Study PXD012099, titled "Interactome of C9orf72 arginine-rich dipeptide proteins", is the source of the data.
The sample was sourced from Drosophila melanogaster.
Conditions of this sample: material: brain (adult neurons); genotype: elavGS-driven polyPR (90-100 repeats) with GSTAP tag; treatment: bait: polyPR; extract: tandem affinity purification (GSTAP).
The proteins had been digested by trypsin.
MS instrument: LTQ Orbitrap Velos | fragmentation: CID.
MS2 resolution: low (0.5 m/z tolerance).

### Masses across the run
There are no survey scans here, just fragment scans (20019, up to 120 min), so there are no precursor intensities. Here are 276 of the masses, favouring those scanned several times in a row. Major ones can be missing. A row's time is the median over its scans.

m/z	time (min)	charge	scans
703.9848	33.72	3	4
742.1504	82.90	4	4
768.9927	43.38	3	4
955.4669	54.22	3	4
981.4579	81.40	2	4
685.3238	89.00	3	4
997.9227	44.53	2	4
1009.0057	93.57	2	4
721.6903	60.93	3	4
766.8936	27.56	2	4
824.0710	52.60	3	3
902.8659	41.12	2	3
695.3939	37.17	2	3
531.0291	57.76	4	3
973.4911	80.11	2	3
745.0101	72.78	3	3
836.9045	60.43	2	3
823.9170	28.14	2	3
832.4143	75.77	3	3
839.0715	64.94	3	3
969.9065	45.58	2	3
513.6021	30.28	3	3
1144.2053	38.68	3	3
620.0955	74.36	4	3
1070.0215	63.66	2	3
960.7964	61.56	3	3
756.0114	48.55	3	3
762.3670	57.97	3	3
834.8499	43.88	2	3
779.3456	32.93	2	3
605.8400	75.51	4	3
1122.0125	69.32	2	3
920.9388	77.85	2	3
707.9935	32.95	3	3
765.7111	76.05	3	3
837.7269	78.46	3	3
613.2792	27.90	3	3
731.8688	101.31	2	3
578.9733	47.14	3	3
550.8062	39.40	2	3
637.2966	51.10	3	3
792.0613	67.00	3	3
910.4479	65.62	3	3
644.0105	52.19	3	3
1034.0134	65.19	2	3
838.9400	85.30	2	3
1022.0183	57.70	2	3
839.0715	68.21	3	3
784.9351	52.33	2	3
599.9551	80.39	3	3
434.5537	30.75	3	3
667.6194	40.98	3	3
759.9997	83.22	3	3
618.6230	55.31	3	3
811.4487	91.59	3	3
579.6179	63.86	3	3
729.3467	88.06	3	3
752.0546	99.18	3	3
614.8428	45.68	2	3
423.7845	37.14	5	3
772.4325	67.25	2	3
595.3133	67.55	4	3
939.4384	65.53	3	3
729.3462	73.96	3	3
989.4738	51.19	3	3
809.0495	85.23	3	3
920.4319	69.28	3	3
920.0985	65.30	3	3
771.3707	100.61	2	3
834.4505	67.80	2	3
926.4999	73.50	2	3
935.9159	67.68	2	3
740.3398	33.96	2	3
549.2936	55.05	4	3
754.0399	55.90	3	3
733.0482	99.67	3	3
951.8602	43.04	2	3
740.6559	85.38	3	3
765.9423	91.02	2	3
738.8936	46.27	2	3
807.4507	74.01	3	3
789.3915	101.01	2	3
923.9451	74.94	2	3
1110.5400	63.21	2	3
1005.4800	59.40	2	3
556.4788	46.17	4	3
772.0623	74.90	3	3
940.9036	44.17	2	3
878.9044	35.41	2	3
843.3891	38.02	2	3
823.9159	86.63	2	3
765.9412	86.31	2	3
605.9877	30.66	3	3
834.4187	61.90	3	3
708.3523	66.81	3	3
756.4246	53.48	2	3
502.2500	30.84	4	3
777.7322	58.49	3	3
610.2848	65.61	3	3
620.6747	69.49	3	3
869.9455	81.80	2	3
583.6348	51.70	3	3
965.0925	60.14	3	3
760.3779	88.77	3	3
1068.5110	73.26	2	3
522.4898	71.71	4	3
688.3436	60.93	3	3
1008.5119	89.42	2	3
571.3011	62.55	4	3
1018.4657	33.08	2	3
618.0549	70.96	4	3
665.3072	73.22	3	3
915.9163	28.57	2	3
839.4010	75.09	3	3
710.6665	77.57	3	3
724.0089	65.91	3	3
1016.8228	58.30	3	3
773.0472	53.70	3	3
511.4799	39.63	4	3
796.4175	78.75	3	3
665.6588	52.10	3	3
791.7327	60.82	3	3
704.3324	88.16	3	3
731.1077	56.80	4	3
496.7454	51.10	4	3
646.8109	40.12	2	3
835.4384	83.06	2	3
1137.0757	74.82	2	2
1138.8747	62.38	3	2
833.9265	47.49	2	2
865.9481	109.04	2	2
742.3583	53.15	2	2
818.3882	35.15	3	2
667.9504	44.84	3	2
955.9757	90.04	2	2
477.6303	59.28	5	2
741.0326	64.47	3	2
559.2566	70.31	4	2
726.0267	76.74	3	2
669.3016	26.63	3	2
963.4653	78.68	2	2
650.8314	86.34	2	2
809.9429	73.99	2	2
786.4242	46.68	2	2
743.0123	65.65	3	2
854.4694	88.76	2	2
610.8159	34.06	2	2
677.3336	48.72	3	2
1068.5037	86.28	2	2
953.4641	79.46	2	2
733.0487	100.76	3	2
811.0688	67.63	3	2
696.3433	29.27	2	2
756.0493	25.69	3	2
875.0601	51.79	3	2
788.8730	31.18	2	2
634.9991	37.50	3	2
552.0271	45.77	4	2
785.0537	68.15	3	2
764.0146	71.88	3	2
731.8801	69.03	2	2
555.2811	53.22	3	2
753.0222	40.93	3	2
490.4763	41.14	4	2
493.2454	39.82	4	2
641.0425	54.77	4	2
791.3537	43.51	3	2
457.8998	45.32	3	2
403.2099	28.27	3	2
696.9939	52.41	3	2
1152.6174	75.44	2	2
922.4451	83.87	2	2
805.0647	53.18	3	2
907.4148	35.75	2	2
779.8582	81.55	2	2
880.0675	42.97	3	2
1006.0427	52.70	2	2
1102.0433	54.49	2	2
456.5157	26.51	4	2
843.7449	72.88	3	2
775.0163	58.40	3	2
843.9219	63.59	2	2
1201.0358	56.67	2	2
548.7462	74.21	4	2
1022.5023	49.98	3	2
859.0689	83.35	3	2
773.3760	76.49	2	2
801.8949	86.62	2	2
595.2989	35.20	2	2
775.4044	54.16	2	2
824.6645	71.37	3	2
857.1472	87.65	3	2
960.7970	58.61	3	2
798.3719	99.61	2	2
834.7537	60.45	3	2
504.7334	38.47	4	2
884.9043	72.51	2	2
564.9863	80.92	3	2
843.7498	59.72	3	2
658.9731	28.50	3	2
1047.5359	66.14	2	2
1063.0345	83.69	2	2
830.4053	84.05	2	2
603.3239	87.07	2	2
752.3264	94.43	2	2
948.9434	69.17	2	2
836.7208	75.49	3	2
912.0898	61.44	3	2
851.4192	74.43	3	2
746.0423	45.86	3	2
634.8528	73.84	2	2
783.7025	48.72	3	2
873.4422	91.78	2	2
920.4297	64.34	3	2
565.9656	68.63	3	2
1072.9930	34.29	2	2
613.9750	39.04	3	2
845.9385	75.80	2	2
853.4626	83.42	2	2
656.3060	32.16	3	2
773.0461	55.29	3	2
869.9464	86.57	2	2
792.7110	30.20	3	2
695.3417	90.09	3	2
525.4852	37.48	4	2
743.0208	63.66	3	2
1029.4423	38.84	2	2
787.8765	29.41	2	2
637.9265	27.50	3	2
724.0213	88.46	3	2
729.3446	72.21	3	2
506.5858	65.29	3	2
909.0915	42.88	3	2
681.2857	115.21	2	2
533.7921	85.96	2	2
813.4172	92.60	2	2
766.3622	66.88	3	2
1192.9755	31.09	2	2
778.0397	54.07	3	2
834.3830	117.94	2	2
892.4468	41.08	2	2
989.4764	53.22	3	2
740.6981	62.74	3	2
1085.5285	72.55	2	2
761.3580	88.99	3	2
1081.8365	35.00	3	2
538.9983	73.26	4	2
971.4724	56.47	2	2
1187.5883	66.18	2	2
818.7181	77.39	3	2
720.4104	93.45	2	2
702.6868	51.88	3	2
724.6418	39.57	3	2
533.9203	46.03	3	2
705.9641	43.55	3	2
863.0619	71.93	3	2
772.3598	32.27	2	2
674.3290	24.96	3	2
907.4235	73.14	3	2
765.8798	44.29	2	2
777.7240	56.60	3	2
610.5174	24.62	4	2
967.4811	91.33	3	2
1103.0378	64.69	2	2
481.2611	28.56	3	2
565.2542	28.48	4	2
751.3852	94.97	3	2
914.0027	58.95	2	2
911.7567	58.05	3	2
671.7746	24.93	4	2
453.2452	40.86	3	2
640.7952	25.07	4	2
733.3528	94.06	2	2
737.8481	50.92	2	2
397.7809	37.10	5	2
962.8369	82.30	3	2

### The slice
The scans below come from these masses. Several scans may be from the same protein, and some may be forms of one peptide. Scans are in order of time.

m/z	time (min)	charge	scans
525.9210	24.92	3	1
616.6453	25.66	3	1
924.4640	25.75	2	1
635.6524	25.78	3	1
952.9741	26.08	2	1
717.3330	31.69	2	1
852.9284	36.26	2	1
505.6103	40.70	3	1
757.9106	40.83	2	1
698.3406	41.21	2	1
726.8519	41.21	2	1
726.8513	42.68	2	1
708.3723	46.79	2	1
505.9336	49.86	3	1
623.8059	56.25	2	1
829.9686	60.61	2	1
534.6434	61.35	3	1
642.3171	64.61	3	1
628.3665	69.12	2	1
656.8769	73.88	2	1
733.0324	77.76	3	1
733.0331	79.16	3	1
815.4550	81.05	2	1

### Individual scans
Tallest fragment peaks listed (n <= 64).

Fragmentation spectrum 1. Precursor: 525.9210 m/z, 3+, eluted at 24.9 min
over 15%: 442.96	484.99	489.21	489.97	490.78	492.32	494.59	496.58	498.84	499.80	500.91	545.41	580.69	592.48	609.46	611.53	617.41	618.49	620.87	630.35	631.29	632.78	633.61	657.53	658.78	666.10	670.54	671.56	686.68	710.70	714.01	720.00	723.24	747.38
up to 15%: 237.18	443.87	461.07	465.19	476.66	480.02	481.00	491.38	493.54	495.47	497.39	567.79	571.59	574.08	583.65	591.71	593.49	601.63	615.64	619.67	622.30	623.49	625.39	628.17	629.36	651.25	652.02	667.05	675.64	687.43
First choice: HVVEQVHEEQE[Carbamidomethyl]R - 60% or HVVEQVHEE[Carbamidomethyl]QER - 10%
Too few site-determining ions to place the modification firmly.
Protein: Paramyosin, long form (Prm, P35415), if the peptide is right
Peak labels, taking the likeliest candidate: 237.18 b2 | 442.96 y6²⁺ | 465.19 b4 | 480.02 b8²⁺ | 489.21 y3 | 492.32 y7²⁺ | 620.87 y9²⁺ | 670.54 y10²⁺ | 720.00 y11²⁺ | 747.38 y5

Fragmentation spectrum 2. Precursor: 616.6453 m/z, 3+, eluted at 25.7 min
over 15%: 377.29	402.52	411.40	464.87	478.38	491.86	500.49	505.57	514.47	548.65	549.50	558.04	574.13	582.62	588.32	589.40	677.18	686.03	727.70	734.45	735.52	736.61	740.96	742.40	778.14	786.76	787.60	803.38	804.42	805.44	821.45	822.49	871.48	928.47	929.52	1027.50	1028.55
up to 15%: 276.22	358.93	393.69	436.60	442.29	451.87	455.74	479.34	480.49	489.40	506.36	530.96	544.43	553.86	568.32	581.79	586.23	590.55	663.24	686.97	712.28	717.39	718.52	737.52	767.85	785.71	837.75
First choice: RQLSEQEGVSQQTTTR - 99%
Protein: Paramyosin, long form (Prm, P35415)
Peak labels: 276.22 y2 | 377.29 y3 | 411.40 y7²⁺ | 464.87 b8²⁺ | 478.38 y4 | 479.34 y4 isotope | 489.40 y9²⁺ | 514.47 b9²⁺ | 553.86 y10²⁺ | 558.04 b10²⁺ | 588.32 y5-H2O | 686.03 b12²⁺ | 734.45 y6 | 735.52 y6 isotope | 736.61 b13²⁺ | 742.40 b6 | 804.42 y7-NH3 | 821.45 y7 | 822.49 y7 isotope | 837.75 b15²⁺ or y15-H2O²⁺ | 871.48 b7 | 928.47 b8 | 929.52 b8 isotope | 1027.50 b9 | 1028.55 b9 isotope

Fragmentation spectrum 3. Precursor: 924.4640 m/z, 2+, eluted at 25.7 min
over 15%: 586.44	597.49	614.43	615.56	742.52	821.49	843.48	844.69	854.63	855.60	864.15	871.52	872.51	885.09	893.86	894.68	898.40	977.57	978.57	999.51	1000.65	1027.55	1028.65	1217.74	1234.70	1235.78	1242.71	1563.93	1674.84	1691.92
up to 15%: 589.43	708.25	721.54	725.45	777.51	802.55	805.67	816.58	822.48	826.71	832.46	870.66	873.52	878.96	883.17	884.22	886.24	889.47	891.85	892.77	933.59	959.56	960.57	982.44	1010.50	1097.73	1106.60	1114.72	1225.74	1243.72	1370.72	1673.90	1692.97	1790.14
The same neutral mass as scan 2, at another charge and at about the same time. The peaks in common include scan 2's b6, b7, b9 and y7.
First choice: RQLSEQEGVSQQTTTR - 99%
Protein: Paramyosin, long form (Prm, P35415)
Peak labels: 586.44 a5 | 589.43 y5-NH3 | 597.49 b5-NH3 | 614.43 b5 | 615.56 b5 isotope | 725.45 b6-NH3 | 742.52 b6 | 821.49 y7 | 822.48 y7 isotope | 843.48 a7 | 854.63 b7-NH3 | 855.60 b7-NH3 isotope | 871.52 b7 | 872.51 b7 isotope | 959.56 y9-H2O | 960.57 y9-NH3 | 977.57 y9 | 978.57 y9 isotope | 1010.50 b9-NH3 | 1027.55 b9 | 1028.65 b9 isotope | 1106.60 y10 | 1114.72 b10 | 1225.74 b11-NH3 | 1234.70 y11 | 1235.78 y11 isotope | 1242.71 b11 | 1243.72 b11 isotope | 1370.72 b12 | 1563.93 y14 | 1673.90 b15 | 1674.84 y15-NH3 | 1691.92 y15 | 1692.97 y15 isotope

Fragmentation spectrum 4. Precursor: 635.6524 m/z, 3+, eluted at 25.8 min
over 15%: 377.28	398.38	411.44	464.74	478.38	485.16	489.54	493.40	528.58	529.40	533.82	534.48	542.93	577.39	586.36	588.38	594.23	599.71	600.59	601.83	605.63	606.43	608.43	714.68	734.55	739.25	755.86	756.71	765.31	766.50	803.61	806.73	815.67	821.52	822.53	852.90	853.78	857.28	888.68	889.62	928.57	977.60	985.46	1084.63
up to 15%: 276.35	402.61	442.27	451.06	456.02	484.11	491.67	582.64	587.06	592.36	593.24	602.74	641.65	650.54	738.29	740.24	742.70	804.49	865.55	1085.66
Relative to scan 2, this peptide measures about 57.02 Da heavier. Recurring here: scan 2's y2, y3, y4, y6, y7, y7²⁺ and y9²⁺. Moved by the same mass, divided by the ion's charge: that scan's b7 to 928.57, b8²⁺ to 493.40, b9 to 1084.63, b9²⁺ to 542.93, b10²⁺ to 586.36.
First choice: RQLSEQE[Carbamidomethyl]GVSQQTTTR - 60% or RQLSE[Carbamidomethyl]QEGVSQQTTTR - 10%
Too few site-determining ions to place the modification firmly.
Protein: Paramyosin, long form (Prm, P35415), if the peptide is right
Peak labels, taking the likeliest candidate: 276.35 y2 | 377.28 y3 | 398.38 b3 | 411.44 y7²⁺ | 478.38 y4 | 489.54 y9²⁺ | 493.40 b8²⁺ | 533.82 b9-H2O²⁺ | 542.93 b9²⁺ | 577.39 b10-H2O²⁺ | 582.64 y10²⁺ | 586.36 b10²⁺ | 588.38 y5-H2O | 606.43 y5 | 650.54 b11²⁺ | 714.68 b12²⁺ | 734.55 y6 | 765.31 b13²⁺ | 815.67 b14²⁺ | 821.52 y7 | 822.53 y7 isotope | 928.57 b7 | 977.60 y9 | 1084.63 b9 | 1085.66 b9 isotope

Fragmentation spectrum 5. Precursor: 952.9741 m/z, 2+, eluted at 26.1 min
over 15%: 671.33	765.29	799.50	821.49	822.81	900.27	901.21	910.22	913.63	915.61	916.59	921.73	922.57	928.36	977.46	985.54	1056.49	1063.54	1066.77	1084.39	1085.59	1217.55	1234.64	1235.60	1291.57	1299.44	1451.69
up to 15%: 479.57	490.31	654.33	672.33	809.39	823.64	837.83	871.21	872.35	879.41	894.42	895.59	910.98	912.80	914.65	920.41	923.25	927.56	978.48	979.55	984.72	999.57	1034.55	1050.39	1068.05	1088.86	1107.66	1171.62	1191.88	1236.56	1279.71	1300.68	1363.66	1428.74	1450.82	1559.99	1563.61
Compared with scan 2, the neutral mass is about 57.02 Da heavier. Recurring here: scan 2's y7. Moved by the same mass: that scan's b6 to 799.50, b7 to 928.36, b8 to 985.54, b9 to 1084.39.
First choice: [Carbamidomethyl]-RQLSEQEGVSQQTTTR - 70%
Protein: Paramyosin, long form (Prm, P35415), if the peptide is right
Peak labels: 654.33 b5-NH3 | 671.33 b5 | 672.33 b5 isotope | 799.50 b6 | 821.49 y7 | 920.41 y8 | 928.36 b7 | 977.46 y9 | 978.48 y9 isotope | 985.54 b8 | 1084.39 b9 | 1171.62 b10 | 1217.55 y11-NH3 | 1234.64 y11 | 1299.44 b11 | 1363.66 y12 | 1450.82 y13 | 1563.61 y14

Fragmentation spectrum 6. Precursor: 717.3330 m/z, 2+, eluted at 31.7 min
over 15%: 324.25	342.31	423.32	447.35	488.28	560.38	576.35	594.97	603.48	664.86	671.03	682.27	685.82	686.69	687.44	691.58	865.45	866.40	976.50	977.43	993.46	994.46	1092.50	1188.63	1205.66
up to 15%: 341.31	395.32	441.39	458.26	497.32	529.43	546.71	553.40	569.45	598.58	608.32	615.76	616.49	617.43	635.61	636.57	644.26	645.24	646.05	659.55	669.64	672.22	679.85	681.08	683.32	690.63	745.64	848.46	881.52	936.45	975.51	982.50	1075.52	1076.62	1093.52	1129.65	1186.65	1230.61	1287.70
First choice: EVLVQC[Carbamidomethyl]EED[Carbamidomethyl]QK - 60% or EVLVQC[Carbamidomethyl]EE[Carbamidomethyl]DQK - 10%
Too few site-determining ions to place the modification firmly.
Protein: Paramyosin, long form (Prm, P35415), if the peptide is right
Peak labels, taking the likeliest candidate: 324.25 b3-H2O | 342.31 b3 | 423.32 b4-H2O | 441.39 b4 | 447.35 y3 | 497.32 y7²⁺ | 569.45 b5 | 576.35 y4 | 603.48 y9²⁺ | 687.44 y5-H2O | 865.45 y6 | 866.40 y6 isotope | 975.51 y7-H2O | 976.50 y7-NH3 | 977.43 y7-NH3 isotope | 993.46 y7 | 994.46 y7 isotope | 1075.52 y8-NH3 | 1092.50 y8 | 1093.52 y8 isotope | 1188.63 y9-NH3 | 1205.66 y9

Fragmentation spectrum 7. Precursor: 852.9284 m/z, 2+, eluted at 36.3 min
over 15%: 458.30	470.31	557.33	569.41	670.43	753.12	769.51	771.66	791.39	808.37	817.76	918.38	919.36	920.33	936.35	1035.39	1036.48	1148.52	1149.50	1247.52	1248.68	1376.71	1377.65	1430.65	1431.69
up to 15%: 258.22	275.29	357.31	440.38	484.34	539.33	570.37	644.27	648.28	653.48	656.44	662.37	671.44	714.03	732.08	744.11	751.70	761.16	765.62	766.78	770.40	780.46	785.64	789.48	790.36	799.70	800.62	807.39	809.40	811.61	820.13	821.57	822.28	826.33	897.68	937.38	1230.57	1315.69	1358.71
First choice: TVKEVLVQC[Carbamidomethyl]EEDQK - 99%
Protein: Paramyosin, long form (Prm, P35415)
Peak labels: 258.22 y2-NH3 | 275.29 y2 | 458.30 b4 | 539.33 b5-H2O | 557.33 b5 | 648.28 y5 | 653.48 b6-NH3 | 670.43 b6 | 671.44 b6 isotope | 753.12 y12²⁺ | 769.51 b7 | 770.40 b7 isotope | 790.36 y6-H2O | 791.39 y6-NH3 | 808.37 y6 | 809.40 y6 isotope | 897.68 b8 | 918.38 y7-H2O | 919.36 y7-NH3 | 920.33 y7-NH3 isotope | 936.35 y7 | 937.38 y7 isotope | 1035.39 y8 | 1036.48 y8 isotope | 1148.52 y9 | 1149.50 y9 isotope | 1230.57 y10-NH3 | 1247.52 y10 | 1248.68 y10 isotope | 1315.69 b11 | 1358.71 y11-H2O | 1376.71 y11 | 1377.65 y11 isotope | 1430.65 b12 | 1431.69 b12 isotope

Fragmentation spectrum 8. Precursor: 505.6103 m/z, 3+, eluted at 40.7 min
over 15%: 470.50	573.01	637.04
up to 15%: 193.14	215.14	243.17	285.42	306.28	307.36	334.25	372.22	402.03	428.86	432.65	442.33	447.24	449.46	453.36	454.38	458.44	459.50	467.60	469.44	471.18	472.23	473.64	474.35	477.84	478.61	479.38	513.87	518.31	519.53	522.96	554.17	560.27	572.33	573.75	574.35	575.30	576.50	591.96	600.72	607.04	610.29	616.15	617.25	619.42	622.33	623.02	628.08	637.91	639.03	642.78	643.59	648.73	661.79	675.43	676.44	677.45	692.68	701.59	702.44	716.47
First choice: LEEVELNAVAGSKR - 99%
Protein: Paramyosin, long form (Prm, P35415)
Peak labels: 243.17 b2 | 447.24 y4 | 471.18 b4 | 518.31 y5 | 522.96 y10²⁺ | 572.33 y11²⁺ or a5 | 617.25 y6 | 628.08 y12-H2O²⁺ | 637.04 y12²⁺ | 701.59 y13²⁺

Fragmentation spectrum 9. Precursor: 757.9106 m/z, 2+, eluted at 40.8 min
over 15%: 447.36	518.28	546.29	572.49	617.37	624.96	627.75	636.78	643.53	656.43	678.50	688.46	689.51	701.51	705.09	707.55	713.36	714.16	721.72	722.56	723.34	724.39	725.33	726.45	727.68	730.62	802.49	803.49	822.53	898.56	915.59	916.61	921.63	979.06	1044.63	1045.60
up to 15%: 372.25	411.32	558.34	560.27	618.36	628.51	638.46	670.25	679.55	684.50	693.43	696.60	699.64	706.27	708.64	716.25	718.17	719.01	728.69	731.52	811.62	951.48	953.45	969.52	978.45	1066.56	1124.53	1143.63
The same neutral mass as scan 8, at another charge and at about the same time. Shared peaks include scan 8's y4, y5, y6 and y13²⁺.
First choice: LEEVELNAVAGSKR - 99%
Protein: Paramyosin, long form (Prm, P35415)
Peak labels: 372.25 b3 | 447.36 y4 | 518.28 y5 | 572.49 y11²⁺ | 617.37 y6 | 618.36 y6 isotope | 688.46 y7 | 701.51 y13²⁺ | 713.36 b6 | 802.49 y8 | 803.49 y8 isotope | 898.56 b8 or y9-NH3 | 915.59 y9 | 916.61 y9 isotope | 1044.63 y10 | 1045.60 y10 isotope | 1143.63 y11

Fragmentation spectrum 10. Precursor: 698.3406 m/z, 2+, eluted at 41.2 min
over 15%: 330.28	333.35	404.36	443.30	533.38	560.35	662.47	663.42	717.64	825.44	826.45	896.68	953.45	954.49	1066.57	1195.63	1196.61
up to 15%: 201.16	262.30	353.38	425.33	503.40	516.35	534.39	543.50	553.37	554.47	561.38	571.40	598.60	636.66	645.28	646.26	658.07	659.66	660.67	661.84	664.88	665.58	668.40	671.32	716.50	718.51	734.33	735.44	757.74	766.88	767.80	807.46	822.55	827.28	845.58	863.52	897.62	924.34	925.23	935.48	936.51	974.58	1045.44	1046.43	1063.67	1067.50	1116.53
First choice: TVELQYEEAASR - 99%
Protein: Paramyosin, long form (Prm, P35415)
Peak labels: 201.16 b2 | 262.30 y2 | 330.28 b3 | 333.35 y3 | 404.36 y4 | 425.33 b4-H2O | 443.30 b4 | 516.35 y5-NH3 | 533.38 y5 | 534.39 y5 isotope | 543.50 a5 | 553.37 b5-H2O | 571.40 b5 | 598.60 y10²⁺ | 645.28 y6-NH3 | 662.47 y6 | 663.42 y6 isotope | 716.50 b6-H2O | 734.33 b6 | 735.44 b6 isotope | 807.46 y7-H2O | 825.44 y7 | 826.45 y7 isotope | 845.58 b7-H2O | 863.52 b7 | 935.48 y8-H2O | 953.45 y8 | 954.49 y8 isotope | 974.58 b8-H2O | 1063.67 b9 | 1066.57 y9 | 1067.50 y9 isotope | 1116.53 b10-H2O | 1195.63 y10 | 1196.61 y10 isotope

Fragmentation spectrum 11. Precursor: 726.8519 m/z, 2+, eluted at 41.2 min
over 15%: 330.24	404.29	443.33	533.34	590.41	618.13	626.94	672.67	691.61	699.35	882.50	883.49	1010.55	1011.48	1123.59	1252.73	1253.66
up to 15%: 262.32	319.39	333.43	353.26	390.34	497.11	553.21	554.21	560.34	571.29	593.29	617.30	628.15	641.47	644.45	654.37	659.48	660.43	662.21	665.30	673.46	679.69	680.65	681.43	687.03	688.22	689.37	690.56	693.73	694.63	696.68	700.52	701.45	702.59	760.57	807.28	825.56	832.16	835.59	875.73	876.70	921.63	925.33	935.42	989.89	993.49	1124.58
First choice: TVELQYE[Carbamidomethyl]EAASR - 40% or TVELQYEE[Carbamidomethyl]AASR - 30%
Too few site-determining ions to place the modification firmly.
Protein: Paramyosin, long form (Prm, P35415), if the peptide is right
Peak labels, taking the likeliest candidate: 262.32 y2 | 330.24 b3 | 404.29 y4 | 443.33 b4 | 533.34 y5 | 571.29 b5 | 626.94 y10²⁺ | 882.50 y7 | 883.49 y7 isotope | 993.49 y8-NH3 | 1010.55 y8 | 1011.48 y8 isotope | 1123.59 y9 | 1124.58 y9 isotope | 1252.73 y10 | 1253.66 y10 isotope

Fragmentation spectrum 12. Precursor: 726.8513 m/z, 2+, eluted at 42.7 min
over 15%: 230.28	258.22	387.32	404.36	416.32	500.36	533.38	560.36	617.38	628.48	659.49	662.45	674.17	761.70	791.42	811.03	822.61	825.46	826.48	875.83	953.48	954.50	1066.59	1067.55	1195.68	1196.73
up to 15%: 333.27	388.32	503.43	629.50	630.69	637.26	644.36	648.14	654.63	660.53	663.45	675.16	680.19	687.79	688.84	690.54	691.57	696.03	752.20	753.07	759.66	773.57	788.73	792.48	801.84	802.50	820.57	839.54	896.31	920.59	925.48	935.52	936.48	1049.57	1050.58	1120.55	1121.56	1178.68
Compared with scan 10, the neutral mass is about 57.02 Da heavier. The peaks in common include scan 10's y3, y4, y5, y6, y7, y8, y9 and y10. Shifted by that mass: that scan's b2 to 258.22, b3 to 387.32, b4 to 500.36, b5 to 628.48, b6 to 791.42.
First choice: [Carbamidomethyl]-TVELQYEEAASR - 85%
Protein: Paramyosin, long form (Prm, P35415)
Peak labels: 230.28 a2 | 258.22 b2 | 333.27 y3 | 387.32 b3 | 388.32 b3 isotope | 404.36 y4 | 500.36 b4 | 533.38 y5 | 628.48 b5 | 629.50 b5 isotope | 644.36 y6-H2O | 648.14 y11²⁺ | 662.45 y6 | 663.45 y6 isotope | 773.57 b6-H2O | 791.42 b6 | 792.48 b6 isotope | 825.46 y7 | 826.48 y7 isotope | 920.59 b7 | 935.52 y8-H2O | 936.48 y8-NH3 | 953.48 y8 | 954.50 y8 isotope | 1049.57 b8 | 1050.58 b8 isotope | 1066.59 y9 | 1067.55 y9 isotope | 1120.55 b9 | 1121.56 b9 isotope | 1195.68 y10 | 1196.73 y10 isotope

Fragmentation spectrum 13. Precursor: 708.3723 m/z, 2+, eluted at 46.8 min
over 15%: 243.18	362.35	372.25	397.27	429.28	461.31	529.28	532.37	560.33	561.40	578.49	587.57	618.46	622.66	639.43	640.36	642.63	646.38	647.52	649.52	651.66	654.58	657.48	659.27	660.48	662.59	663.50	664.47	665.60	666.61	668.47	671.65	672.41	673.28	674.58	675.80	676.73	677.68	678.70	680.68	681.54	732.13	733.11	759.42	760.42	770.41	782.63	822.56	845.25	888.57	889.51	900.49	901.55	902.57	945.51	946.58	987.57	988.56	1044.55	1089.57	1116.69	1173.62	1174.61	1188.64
First choice: LEE[Carbamidomethyl]VELNAVAGSK - 40% or LEEVE[Carbamidomethyl]LNAVAGSK - 30%
Too few site-determining ions to place the modification firmly.
Protein: Paramyosin, long form (Prm, P35415), if the peptide is right
Peak labels, taking the likeliest candidate: 243.18 b2 | 362.35 y4 | 429.28 b3 | 461.31 y5 | 532.37 y6 | 587.57 y11²⁺ | 646.38 y7 | 647.52 y7 isotope | 657.48 b5 | 759.42 y8 | 760.42 y8 isotope | 770.41 b6 | 888.57 y9 | 889.51 y9 isotope | 987.57 y10 | 988.56 y10 isotope | 1173.62 y11 | 1174.61 y11 isotope

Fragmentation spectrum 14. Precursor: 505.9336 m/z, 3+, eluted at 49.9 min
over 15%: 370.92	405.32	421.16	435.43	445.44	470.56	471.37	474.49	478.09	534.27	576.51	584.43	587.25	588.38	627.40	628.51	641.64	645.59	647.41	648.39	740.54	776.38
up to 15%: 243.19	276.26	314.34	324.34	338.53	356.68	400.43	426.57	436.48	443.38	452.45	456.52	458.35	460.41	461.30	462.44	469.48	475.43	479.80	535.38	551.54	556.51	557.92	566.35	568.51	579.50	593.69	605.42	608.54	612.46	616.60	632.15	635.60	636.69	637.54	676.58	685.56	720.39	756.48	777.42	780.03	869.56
First choice: IRDLELELEEEK - 99%
Protein: Paramyosin, long form (Prm, P35415)
Peak labels: 276.26 y2 | 314.34 b5²⁺ | 370.92 b6²⁺ | 405.32 y3 | 435.43 b7²⁺ | 445.44 y7²⁺ | 534.27 y4 | 535.38 y4 isotope | 556.51 b9²⁺ | 566.35 y9²⁺ | 627.40 b5 | 628.51 b5 isotope | 647.41 y5 | 648.39 y5 isotope | 685.56 b11²⁺ | 740.54 b6 | 776.38 y6 | 777.42 y6 isotope | 869.56 b7

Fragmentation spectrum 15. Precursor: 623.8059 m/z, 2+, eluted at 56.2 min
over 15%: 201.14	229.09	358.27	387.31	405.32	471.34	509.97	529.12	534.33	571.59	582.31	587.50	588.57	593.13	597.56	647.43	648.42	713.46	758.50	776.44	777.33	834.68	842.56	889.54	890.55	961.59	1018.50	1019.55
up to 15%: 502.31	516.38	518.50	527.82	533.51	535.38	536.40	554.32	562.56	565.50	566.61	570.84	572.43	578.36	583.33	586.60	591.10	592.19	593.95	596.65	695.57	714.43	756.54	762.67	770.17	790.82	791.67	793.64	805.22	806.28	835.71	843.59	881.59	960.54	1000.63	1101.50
Against scan 14, this peptide measures about 269.18 Da lighter. The peaks in common include scan 14's y3, y4, y5, y6 and y9²⁺. Shifted by that mass: that scan's b5 to 358.27 (b3 here), b6 to 471.34 (b4 here).
First choice: DLELELEEEK - 99%
Protein: Paramyosin, long form (Prm, P35415)
Peak labels: 201.14 a2 | 229.09 b2 | 358.27 b3 | 387.31 y3-H2O | 405.32 y3 | 471.34 b4 | 509.97 y8²⁺ | 534.33 y4 | 535.38 y4 isotope | 566.61 y9²⁺ | 582.31 b5-H2O | 647.43 y5 | 648.42 y5 isotope | 713.46 b6 | 714.43 b6 isotope | 776.44 y6 | 777.33 y6 isotope | 842.56 b7 | 843.59 b7 isotope | 889.54 y7 | 890.55 y7 isotope | 1018.50 y8 | 1019.55 y8 isotope

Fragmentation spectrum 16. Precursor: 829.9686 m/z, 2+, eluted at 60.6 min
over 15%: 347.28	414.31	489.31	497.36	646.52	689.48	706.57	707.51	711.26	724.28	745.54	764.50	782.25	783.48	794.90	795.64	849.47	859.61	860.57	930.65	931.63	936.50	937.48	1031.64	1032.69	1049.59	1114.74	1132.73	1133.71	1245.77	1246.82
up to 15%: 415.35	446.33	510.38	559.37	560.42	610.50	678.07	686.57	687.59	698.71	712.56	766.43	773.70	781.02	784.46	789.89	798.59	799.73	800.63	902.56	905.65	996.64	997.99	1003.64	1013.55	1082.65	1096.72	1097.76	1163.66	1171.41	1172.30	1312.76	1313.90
First choice: INE[Carbamidomethyl]LTTANVSLVSIK - 60% or [Carbamidomethyl]-INELTTANVSLVSIK - 10%
Too few site-determining ions to place the modification firmly.
Protein: Paramyosin, long form (Prm, P35415), if the peptide is right
Peak labels, taking the likeliest candidate: 347.28 y3 | 414.31 b3 | 415.35 b3 isotope | 446.33 y4 | 510.38 b4-NH3 | 559.37 y5 | 646.52 y6 | 745.54 y7 | 773.70 y14²⁺ | 783.48 b7-NH3 | 784.46 b7-NH3 isotope | 859.61 y8 | 860.57 y8 isotope | 930.65 y9 | 931.63 y9 isotope | 996.64 b9-NH3 | 1013.55 b9 | 1031.64 y10 | 1032.69 y10 isotope | 1082.65 b10-H2O | 1114.74 y11-H2O | 1132.73 y11 | 1133.71 y11 isotope | 1245.77 y12 | 1246.82 y12 isotope | 1312.76 b12 | 1313.90 b12 isotope

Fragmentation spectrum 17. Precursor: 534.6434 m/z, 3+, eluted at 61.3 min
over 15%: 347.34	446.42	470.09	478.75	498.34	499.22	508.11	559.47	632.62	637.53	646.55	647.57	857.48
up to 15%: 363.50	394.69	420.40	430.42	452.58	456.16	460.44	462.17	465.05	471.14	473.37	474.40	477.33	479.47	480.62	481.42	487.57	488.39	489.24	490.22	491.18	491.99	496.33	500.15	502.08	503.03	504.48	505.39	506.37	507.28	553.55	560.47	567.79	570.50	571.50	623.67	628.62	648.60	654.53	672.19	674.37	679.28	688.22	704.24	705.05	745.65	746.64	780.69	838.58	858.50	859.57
First choice: INELTTANVSLVSIK - 99%
Protein: Paramyosin, long form (Prm, P35415)
Peak labels: 347.34 y3 | 430.42 y8²⁺ | 446.42 y4 | 478.75 b9²⁺ | 559.47 y5 | 560.47 y5 isotope | 571.50 b5 | 623.67 y12²⁺ | 628.62 b12²⁺ | 646.55 y6 | 647.57 y6 isotope | 654.53 b6-H2O | 672.19 b13²⁺ | 688.22 y13²⁺ | 857.48 b8 | 858.50 b8 isotope

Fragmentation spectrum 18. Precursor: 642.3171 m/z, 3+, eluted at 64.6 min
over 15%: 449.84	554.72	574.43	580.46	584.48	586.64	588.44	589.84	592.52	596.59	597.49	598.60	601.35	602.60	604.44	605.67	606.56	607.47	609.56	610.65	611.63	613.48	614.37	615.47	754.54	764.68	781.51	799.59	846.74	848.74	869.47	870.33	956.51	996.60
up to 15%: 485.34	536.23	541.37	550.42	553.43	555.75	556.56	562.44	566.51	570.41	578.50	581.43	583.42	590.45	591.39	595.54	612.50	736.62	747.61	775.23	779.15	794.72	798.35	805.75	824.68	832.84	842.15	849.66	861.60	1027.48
First choice: LEQELSVVASDYEEVSK - 99%
Protein: Paramyosin, long form (Prm, P35415)
Peak labels: 449.84 b8²⁺ | 574.43 y5-NH3 | 586.64 b11²⁺ | 591.39 y5 | 613.48 b5 or y11²⁺ | 754.54 y6 | 781.51 b7-H2O | 799.59 b7 | 842.15 y15²⁺ | 846.74 b15²⁺ | 869.47 y7 | 956.51 y8

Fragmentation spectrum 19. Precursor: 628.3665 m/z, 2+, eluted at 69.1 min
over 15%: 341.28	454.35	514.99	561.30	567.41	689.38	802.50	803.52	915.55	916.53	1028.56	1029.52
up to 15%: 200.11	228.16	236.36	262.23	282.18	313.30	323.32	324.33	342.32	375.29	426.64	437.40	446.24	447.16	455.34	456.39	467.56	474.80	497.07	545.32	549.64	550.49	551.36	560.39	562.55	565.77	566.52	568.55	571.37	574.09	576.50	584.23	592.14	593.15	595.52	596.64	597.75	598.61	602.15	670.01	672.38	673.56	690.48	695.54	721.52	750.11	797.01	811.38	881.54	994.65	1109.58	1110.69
First choice: NLILLQDALDK - 99%
Protein: Paramyosin, long form (Prm, P35415)
Peak labels: 200.11 a2 | 228.16 b2 | 262.23 y2 | 313.30 a3 | 323.32 b3-H2O | 341.28 b3 | 375.29 y3 | 437.40 b4-NH3 | 446.24 y4 | 454.35 b4 | 455.34 b4 isotope | 514.99 y9²⁺ | 561.30 y5 | 567.41 b5 | 568.55 b5 isotope | 571.37 y10²⁺ | 672.38 y6-NH3 | 689.38 y6 | 690.48 y6 isotope | 695.54 b6 | 802.50 y7 | 803.52 y7 isotope | 881.54 b8 | 915.55 y8 | 916.53 y8 isotope | 994.65 b9 | 1028.56 y9 | 1029.52 y9 isotope | 1109.58 b10 | 1110.69 b10 isotope

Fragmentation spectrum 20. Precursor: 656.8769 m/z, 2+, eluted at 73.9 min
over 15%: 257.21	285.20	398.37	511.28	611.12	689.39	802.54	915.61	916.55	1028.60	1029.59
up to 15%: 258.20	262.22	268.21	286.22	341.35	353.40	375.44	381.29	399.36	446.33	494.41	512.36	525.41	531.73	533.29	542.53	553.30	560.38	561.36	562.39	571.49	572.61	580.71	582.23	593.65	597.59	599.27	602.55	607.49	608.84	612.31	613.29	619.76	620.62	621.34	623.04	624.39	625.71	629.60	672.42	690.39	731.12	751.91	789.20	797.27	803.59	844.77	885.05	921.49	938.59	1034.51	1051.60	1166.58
First choice: [Carbamidomethyl]-NLILLQDALDK - 45%
Protein: Paramyosin, long form (Prm, P35415), if the peptide is right
Peak labels: 257.21 a2 | 262.22 y2 | 268.21 b2-NH3 | 285.20 b2 | 381.29 b3-NH3 | 398.37 b3 | 399.36 b3 isotope | 446.33 y4 | 494.41 b4-NH3 | 511.28 b4 | 512.36 b4 isotope | 561.36 y5 | 562.39 y5 isotope | 571.49 y10²⁺ | 607.49 b5-NH3 | 624.39 b5 | 672.42 y6-NH3 | 689.39 y6 | 690.39 y6 isotope | 802.54 y7 | 803.59 y7 isotope | 915.61 y8 | 916.55 y8 isotope | 921.49 b8-NH3 | 938.59 b8 | 1028.60 y9 | 1029.59 y9 isotope | 1051.60 b9

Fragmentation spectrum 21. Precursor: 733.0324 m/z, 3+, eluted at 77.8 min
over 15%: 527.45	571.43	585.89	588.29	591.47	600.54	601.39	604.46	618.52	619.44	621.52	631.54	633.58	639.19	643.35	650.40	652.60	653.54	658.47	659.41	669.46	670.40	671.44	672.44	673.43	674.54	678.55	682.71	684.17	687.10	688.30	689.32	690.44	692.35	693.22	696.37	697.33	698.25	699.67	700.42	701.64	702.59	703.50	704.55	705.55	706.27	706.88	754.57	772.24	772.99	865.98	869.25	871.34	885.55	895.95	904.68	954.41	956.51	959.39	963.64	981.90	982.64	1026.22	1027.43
Against scan 18, this peptide measures about 272.15 Da heavier. The peaks in common include scan 18's y7 and y8. Moved by the same mass, divided by the ion's charge: scan 18's b8²⁺ to 585.89 (b10²⁺ here), b15²⁺ to 982.64 (b17²⁺ here).
First choice: [Carbamidomethyl]-SKLEQELSVVASDYEEVSK - 50% or SKLE[Carbamidomethyl]QELSVVASDYEEVSK - 15%
Too few site-determining ions to place the modification firmly.
Protein: Paramyosin, long form (Prm, P35415), if the peptide is right
Peak labels, taking the likeliest candidate: 585.89 b10²⁺ | 621.52 b11²⁺ | 643.35 b5 | 772.24 b6 | 869.25 y7 | 956.51 y8 | 982.64 b17²⁺ | 1026.22 b18²⁺

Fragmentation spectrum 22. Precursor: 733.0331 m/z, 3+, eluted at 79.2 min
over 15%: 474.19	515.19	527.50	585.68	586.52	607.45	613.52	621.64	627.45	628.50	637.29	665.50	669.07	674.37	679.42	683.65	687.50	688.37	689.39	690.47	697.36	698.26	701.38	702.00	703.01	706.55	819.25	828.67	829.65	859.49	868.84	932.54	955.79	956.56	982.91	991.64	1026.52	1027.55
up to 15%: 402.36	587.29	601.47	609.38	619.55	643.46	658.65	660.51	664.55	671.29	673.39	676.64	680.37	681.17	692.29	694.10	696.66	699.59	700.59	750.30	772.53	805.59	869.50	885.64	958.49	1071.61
Against scan 18, the neutral mass is about 272.15 Da heavier. The peaks in common include that scan's y7 and y8. Moved by the same mass: scan 18's b7 to 1071.61 (b9 here).
First choice: [Carbamidomethyl]-SKLEQELSVVASDYEEVSK - 50% or SKLE[Carbamidomethyl]QELSVVASDYEEVSK - 15% or SKLEQE[Carbamidomethyl]LSVVASDYEEVSK - 5%
Too few site-determining ions to place the modification firmly.
Protein: Paramyosin, long form (Prm, P35415), if the peptide is right
Peak labels, taking the likeliest candidate: 515.19 b4 | 527.50 b9-H2O²⁺ | 613.52 y11²⁺ | 621.64 b11²⁺ | 643.46 b5 | 772.53 b6 | 869.50 y7 | 956.56 y8 | 1071.61 b9

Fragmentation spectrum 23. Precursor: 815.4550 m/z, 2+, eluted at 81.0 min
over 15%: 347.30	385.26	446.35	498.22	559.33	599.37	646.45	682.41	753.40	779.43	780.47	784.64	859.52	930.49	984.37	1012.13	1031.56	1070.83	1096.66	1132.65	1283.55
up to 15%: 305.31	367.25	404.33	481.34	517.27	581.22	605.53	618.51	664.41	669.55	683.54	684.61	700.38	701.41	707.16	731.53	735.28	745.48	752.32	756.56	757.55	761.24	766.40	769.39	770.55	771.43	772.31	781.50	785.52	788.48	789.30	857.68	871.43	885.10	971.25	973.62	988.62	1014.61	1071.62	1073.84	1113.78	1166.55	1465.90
Relative to scan 17, the neutral mass is about 27.99 Da heavier. The peaks in common include scan 17's y3, y4, y5 and y6. Shifted by that mass: that scan's b5 to 599.37.
First choice: [Formyl]-INELTTANVSLVSIK - 85%
Protein: Paramyosin, long form (Prm, P35415)
Peak labels: 347.30 y3 | 367.25 b3-H2O | 385.26 b3 | 446.35 y4 | 481.34 b4-NH3 | 498.22 b4 | 559.33 y5 | 581.22 b5-H2O | 599.37 b5 | 646.45 y6 | 682.41 b6-H2O | 683.54 b6-H2O isotope | 700.38 b6 | 745.48 y7 | 753.40 b7-H2O | 771.43 b7 | 859.52 y8 | 930.49 y9 | 984.37 b9 | 1014.61 y10-NH3 | 1031.56 y10 | 1132.65 y11 | 1166.55 b11-H2O | 1283.55 b12 | 1465.90 b14-H2O

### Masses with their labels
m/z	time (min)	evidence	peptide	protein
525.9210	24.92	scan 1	HVVEQVHEEQE[Carbamidomethyl]R (uncertain)	Prm, if the peptide is right
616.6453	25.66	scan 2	RQLSEQEGVSQQTTTR	Prm
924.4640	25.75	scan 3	RQLSEQEGVSQQTTTR	Prm
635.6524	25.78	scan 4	RQLSEQE[Carbamidomethyl]GVSQQTTTR (uncertain)	Prm, if the peptide is right
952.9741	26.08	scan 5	[Carbamidomethyl]-RQLSEQEGVSQQTTTR (uncertain)	Prm, if the peptide is right
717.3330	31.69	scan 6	EVLVQC[Carbamidomethyl]EED[Carbamidomethyl]QK (uncertain)	Prm, if the peptide is right
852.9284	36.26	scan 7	TVKEVLVQC[Carbamidomethyl]EEDQK	Prm
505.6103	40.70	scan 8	LEEVELNAVAGSKR	Prm
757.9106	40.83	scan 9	LEEVELNAVAGSKR	Prm
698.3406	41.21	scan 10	TVELQYEEAASR	Prm
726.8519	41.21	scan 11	TVELQYE[Carbamidomethyl]EAASR (only a guess)	Prm, if the peptide is right
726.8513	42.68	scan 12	[Carbamidomethyl]-TVELQYEEAASR	Prm
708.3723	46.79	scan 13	LEE[Carbamidomethyl]VELNAVAGSK (only a guess)	Prm, if the peptide is right
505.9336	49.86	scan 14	IRDLELELEEEK	Prm
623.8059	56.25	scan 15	DLELELEEEK	Prm
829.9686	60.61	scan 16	INE[Carbamidomethyl]LTTANVSLVSIK (uncertain)	Prm, if the peptide is right
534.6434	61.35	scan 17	INELTTANVSLVSIK	Prm
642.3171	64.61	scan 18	LEQELSVVASDYEEVSK	Prm
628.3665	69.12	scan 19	NLILLQDALDK	Prm
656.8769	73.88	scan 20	[Carbamidomethyl]-NLILLQDALDK (only a guess)	Prm, if the peptide is right
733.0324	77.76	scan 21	[Carbamidomethyl]-SKLEQELSVVASDYEEVSK (uncertain)	Prm, if the peptide is right
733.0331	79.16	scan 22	[Carbamidomethyl]-SKLEQELSVVASDYEEVSK (uncertain)	Prm, if the peptide is right
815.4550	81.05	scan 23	[Formyl]-INELTTANVSLVSIK	Prm

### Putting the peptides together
- Scans 2, 3, 7, 8, 9, 10, 12, 14, 15, 17, 18, 19 and 23: 9 peptides of Paramyosin, long form (Prm, P35415). These scans cover residues 631-657, 660-676, 727-740, 749-760, 776-800 and 810-825 of its 879 residues. Scans 1, 4, 5, 6, 11, 13, 16, 20, 21 and 22 may belong here too.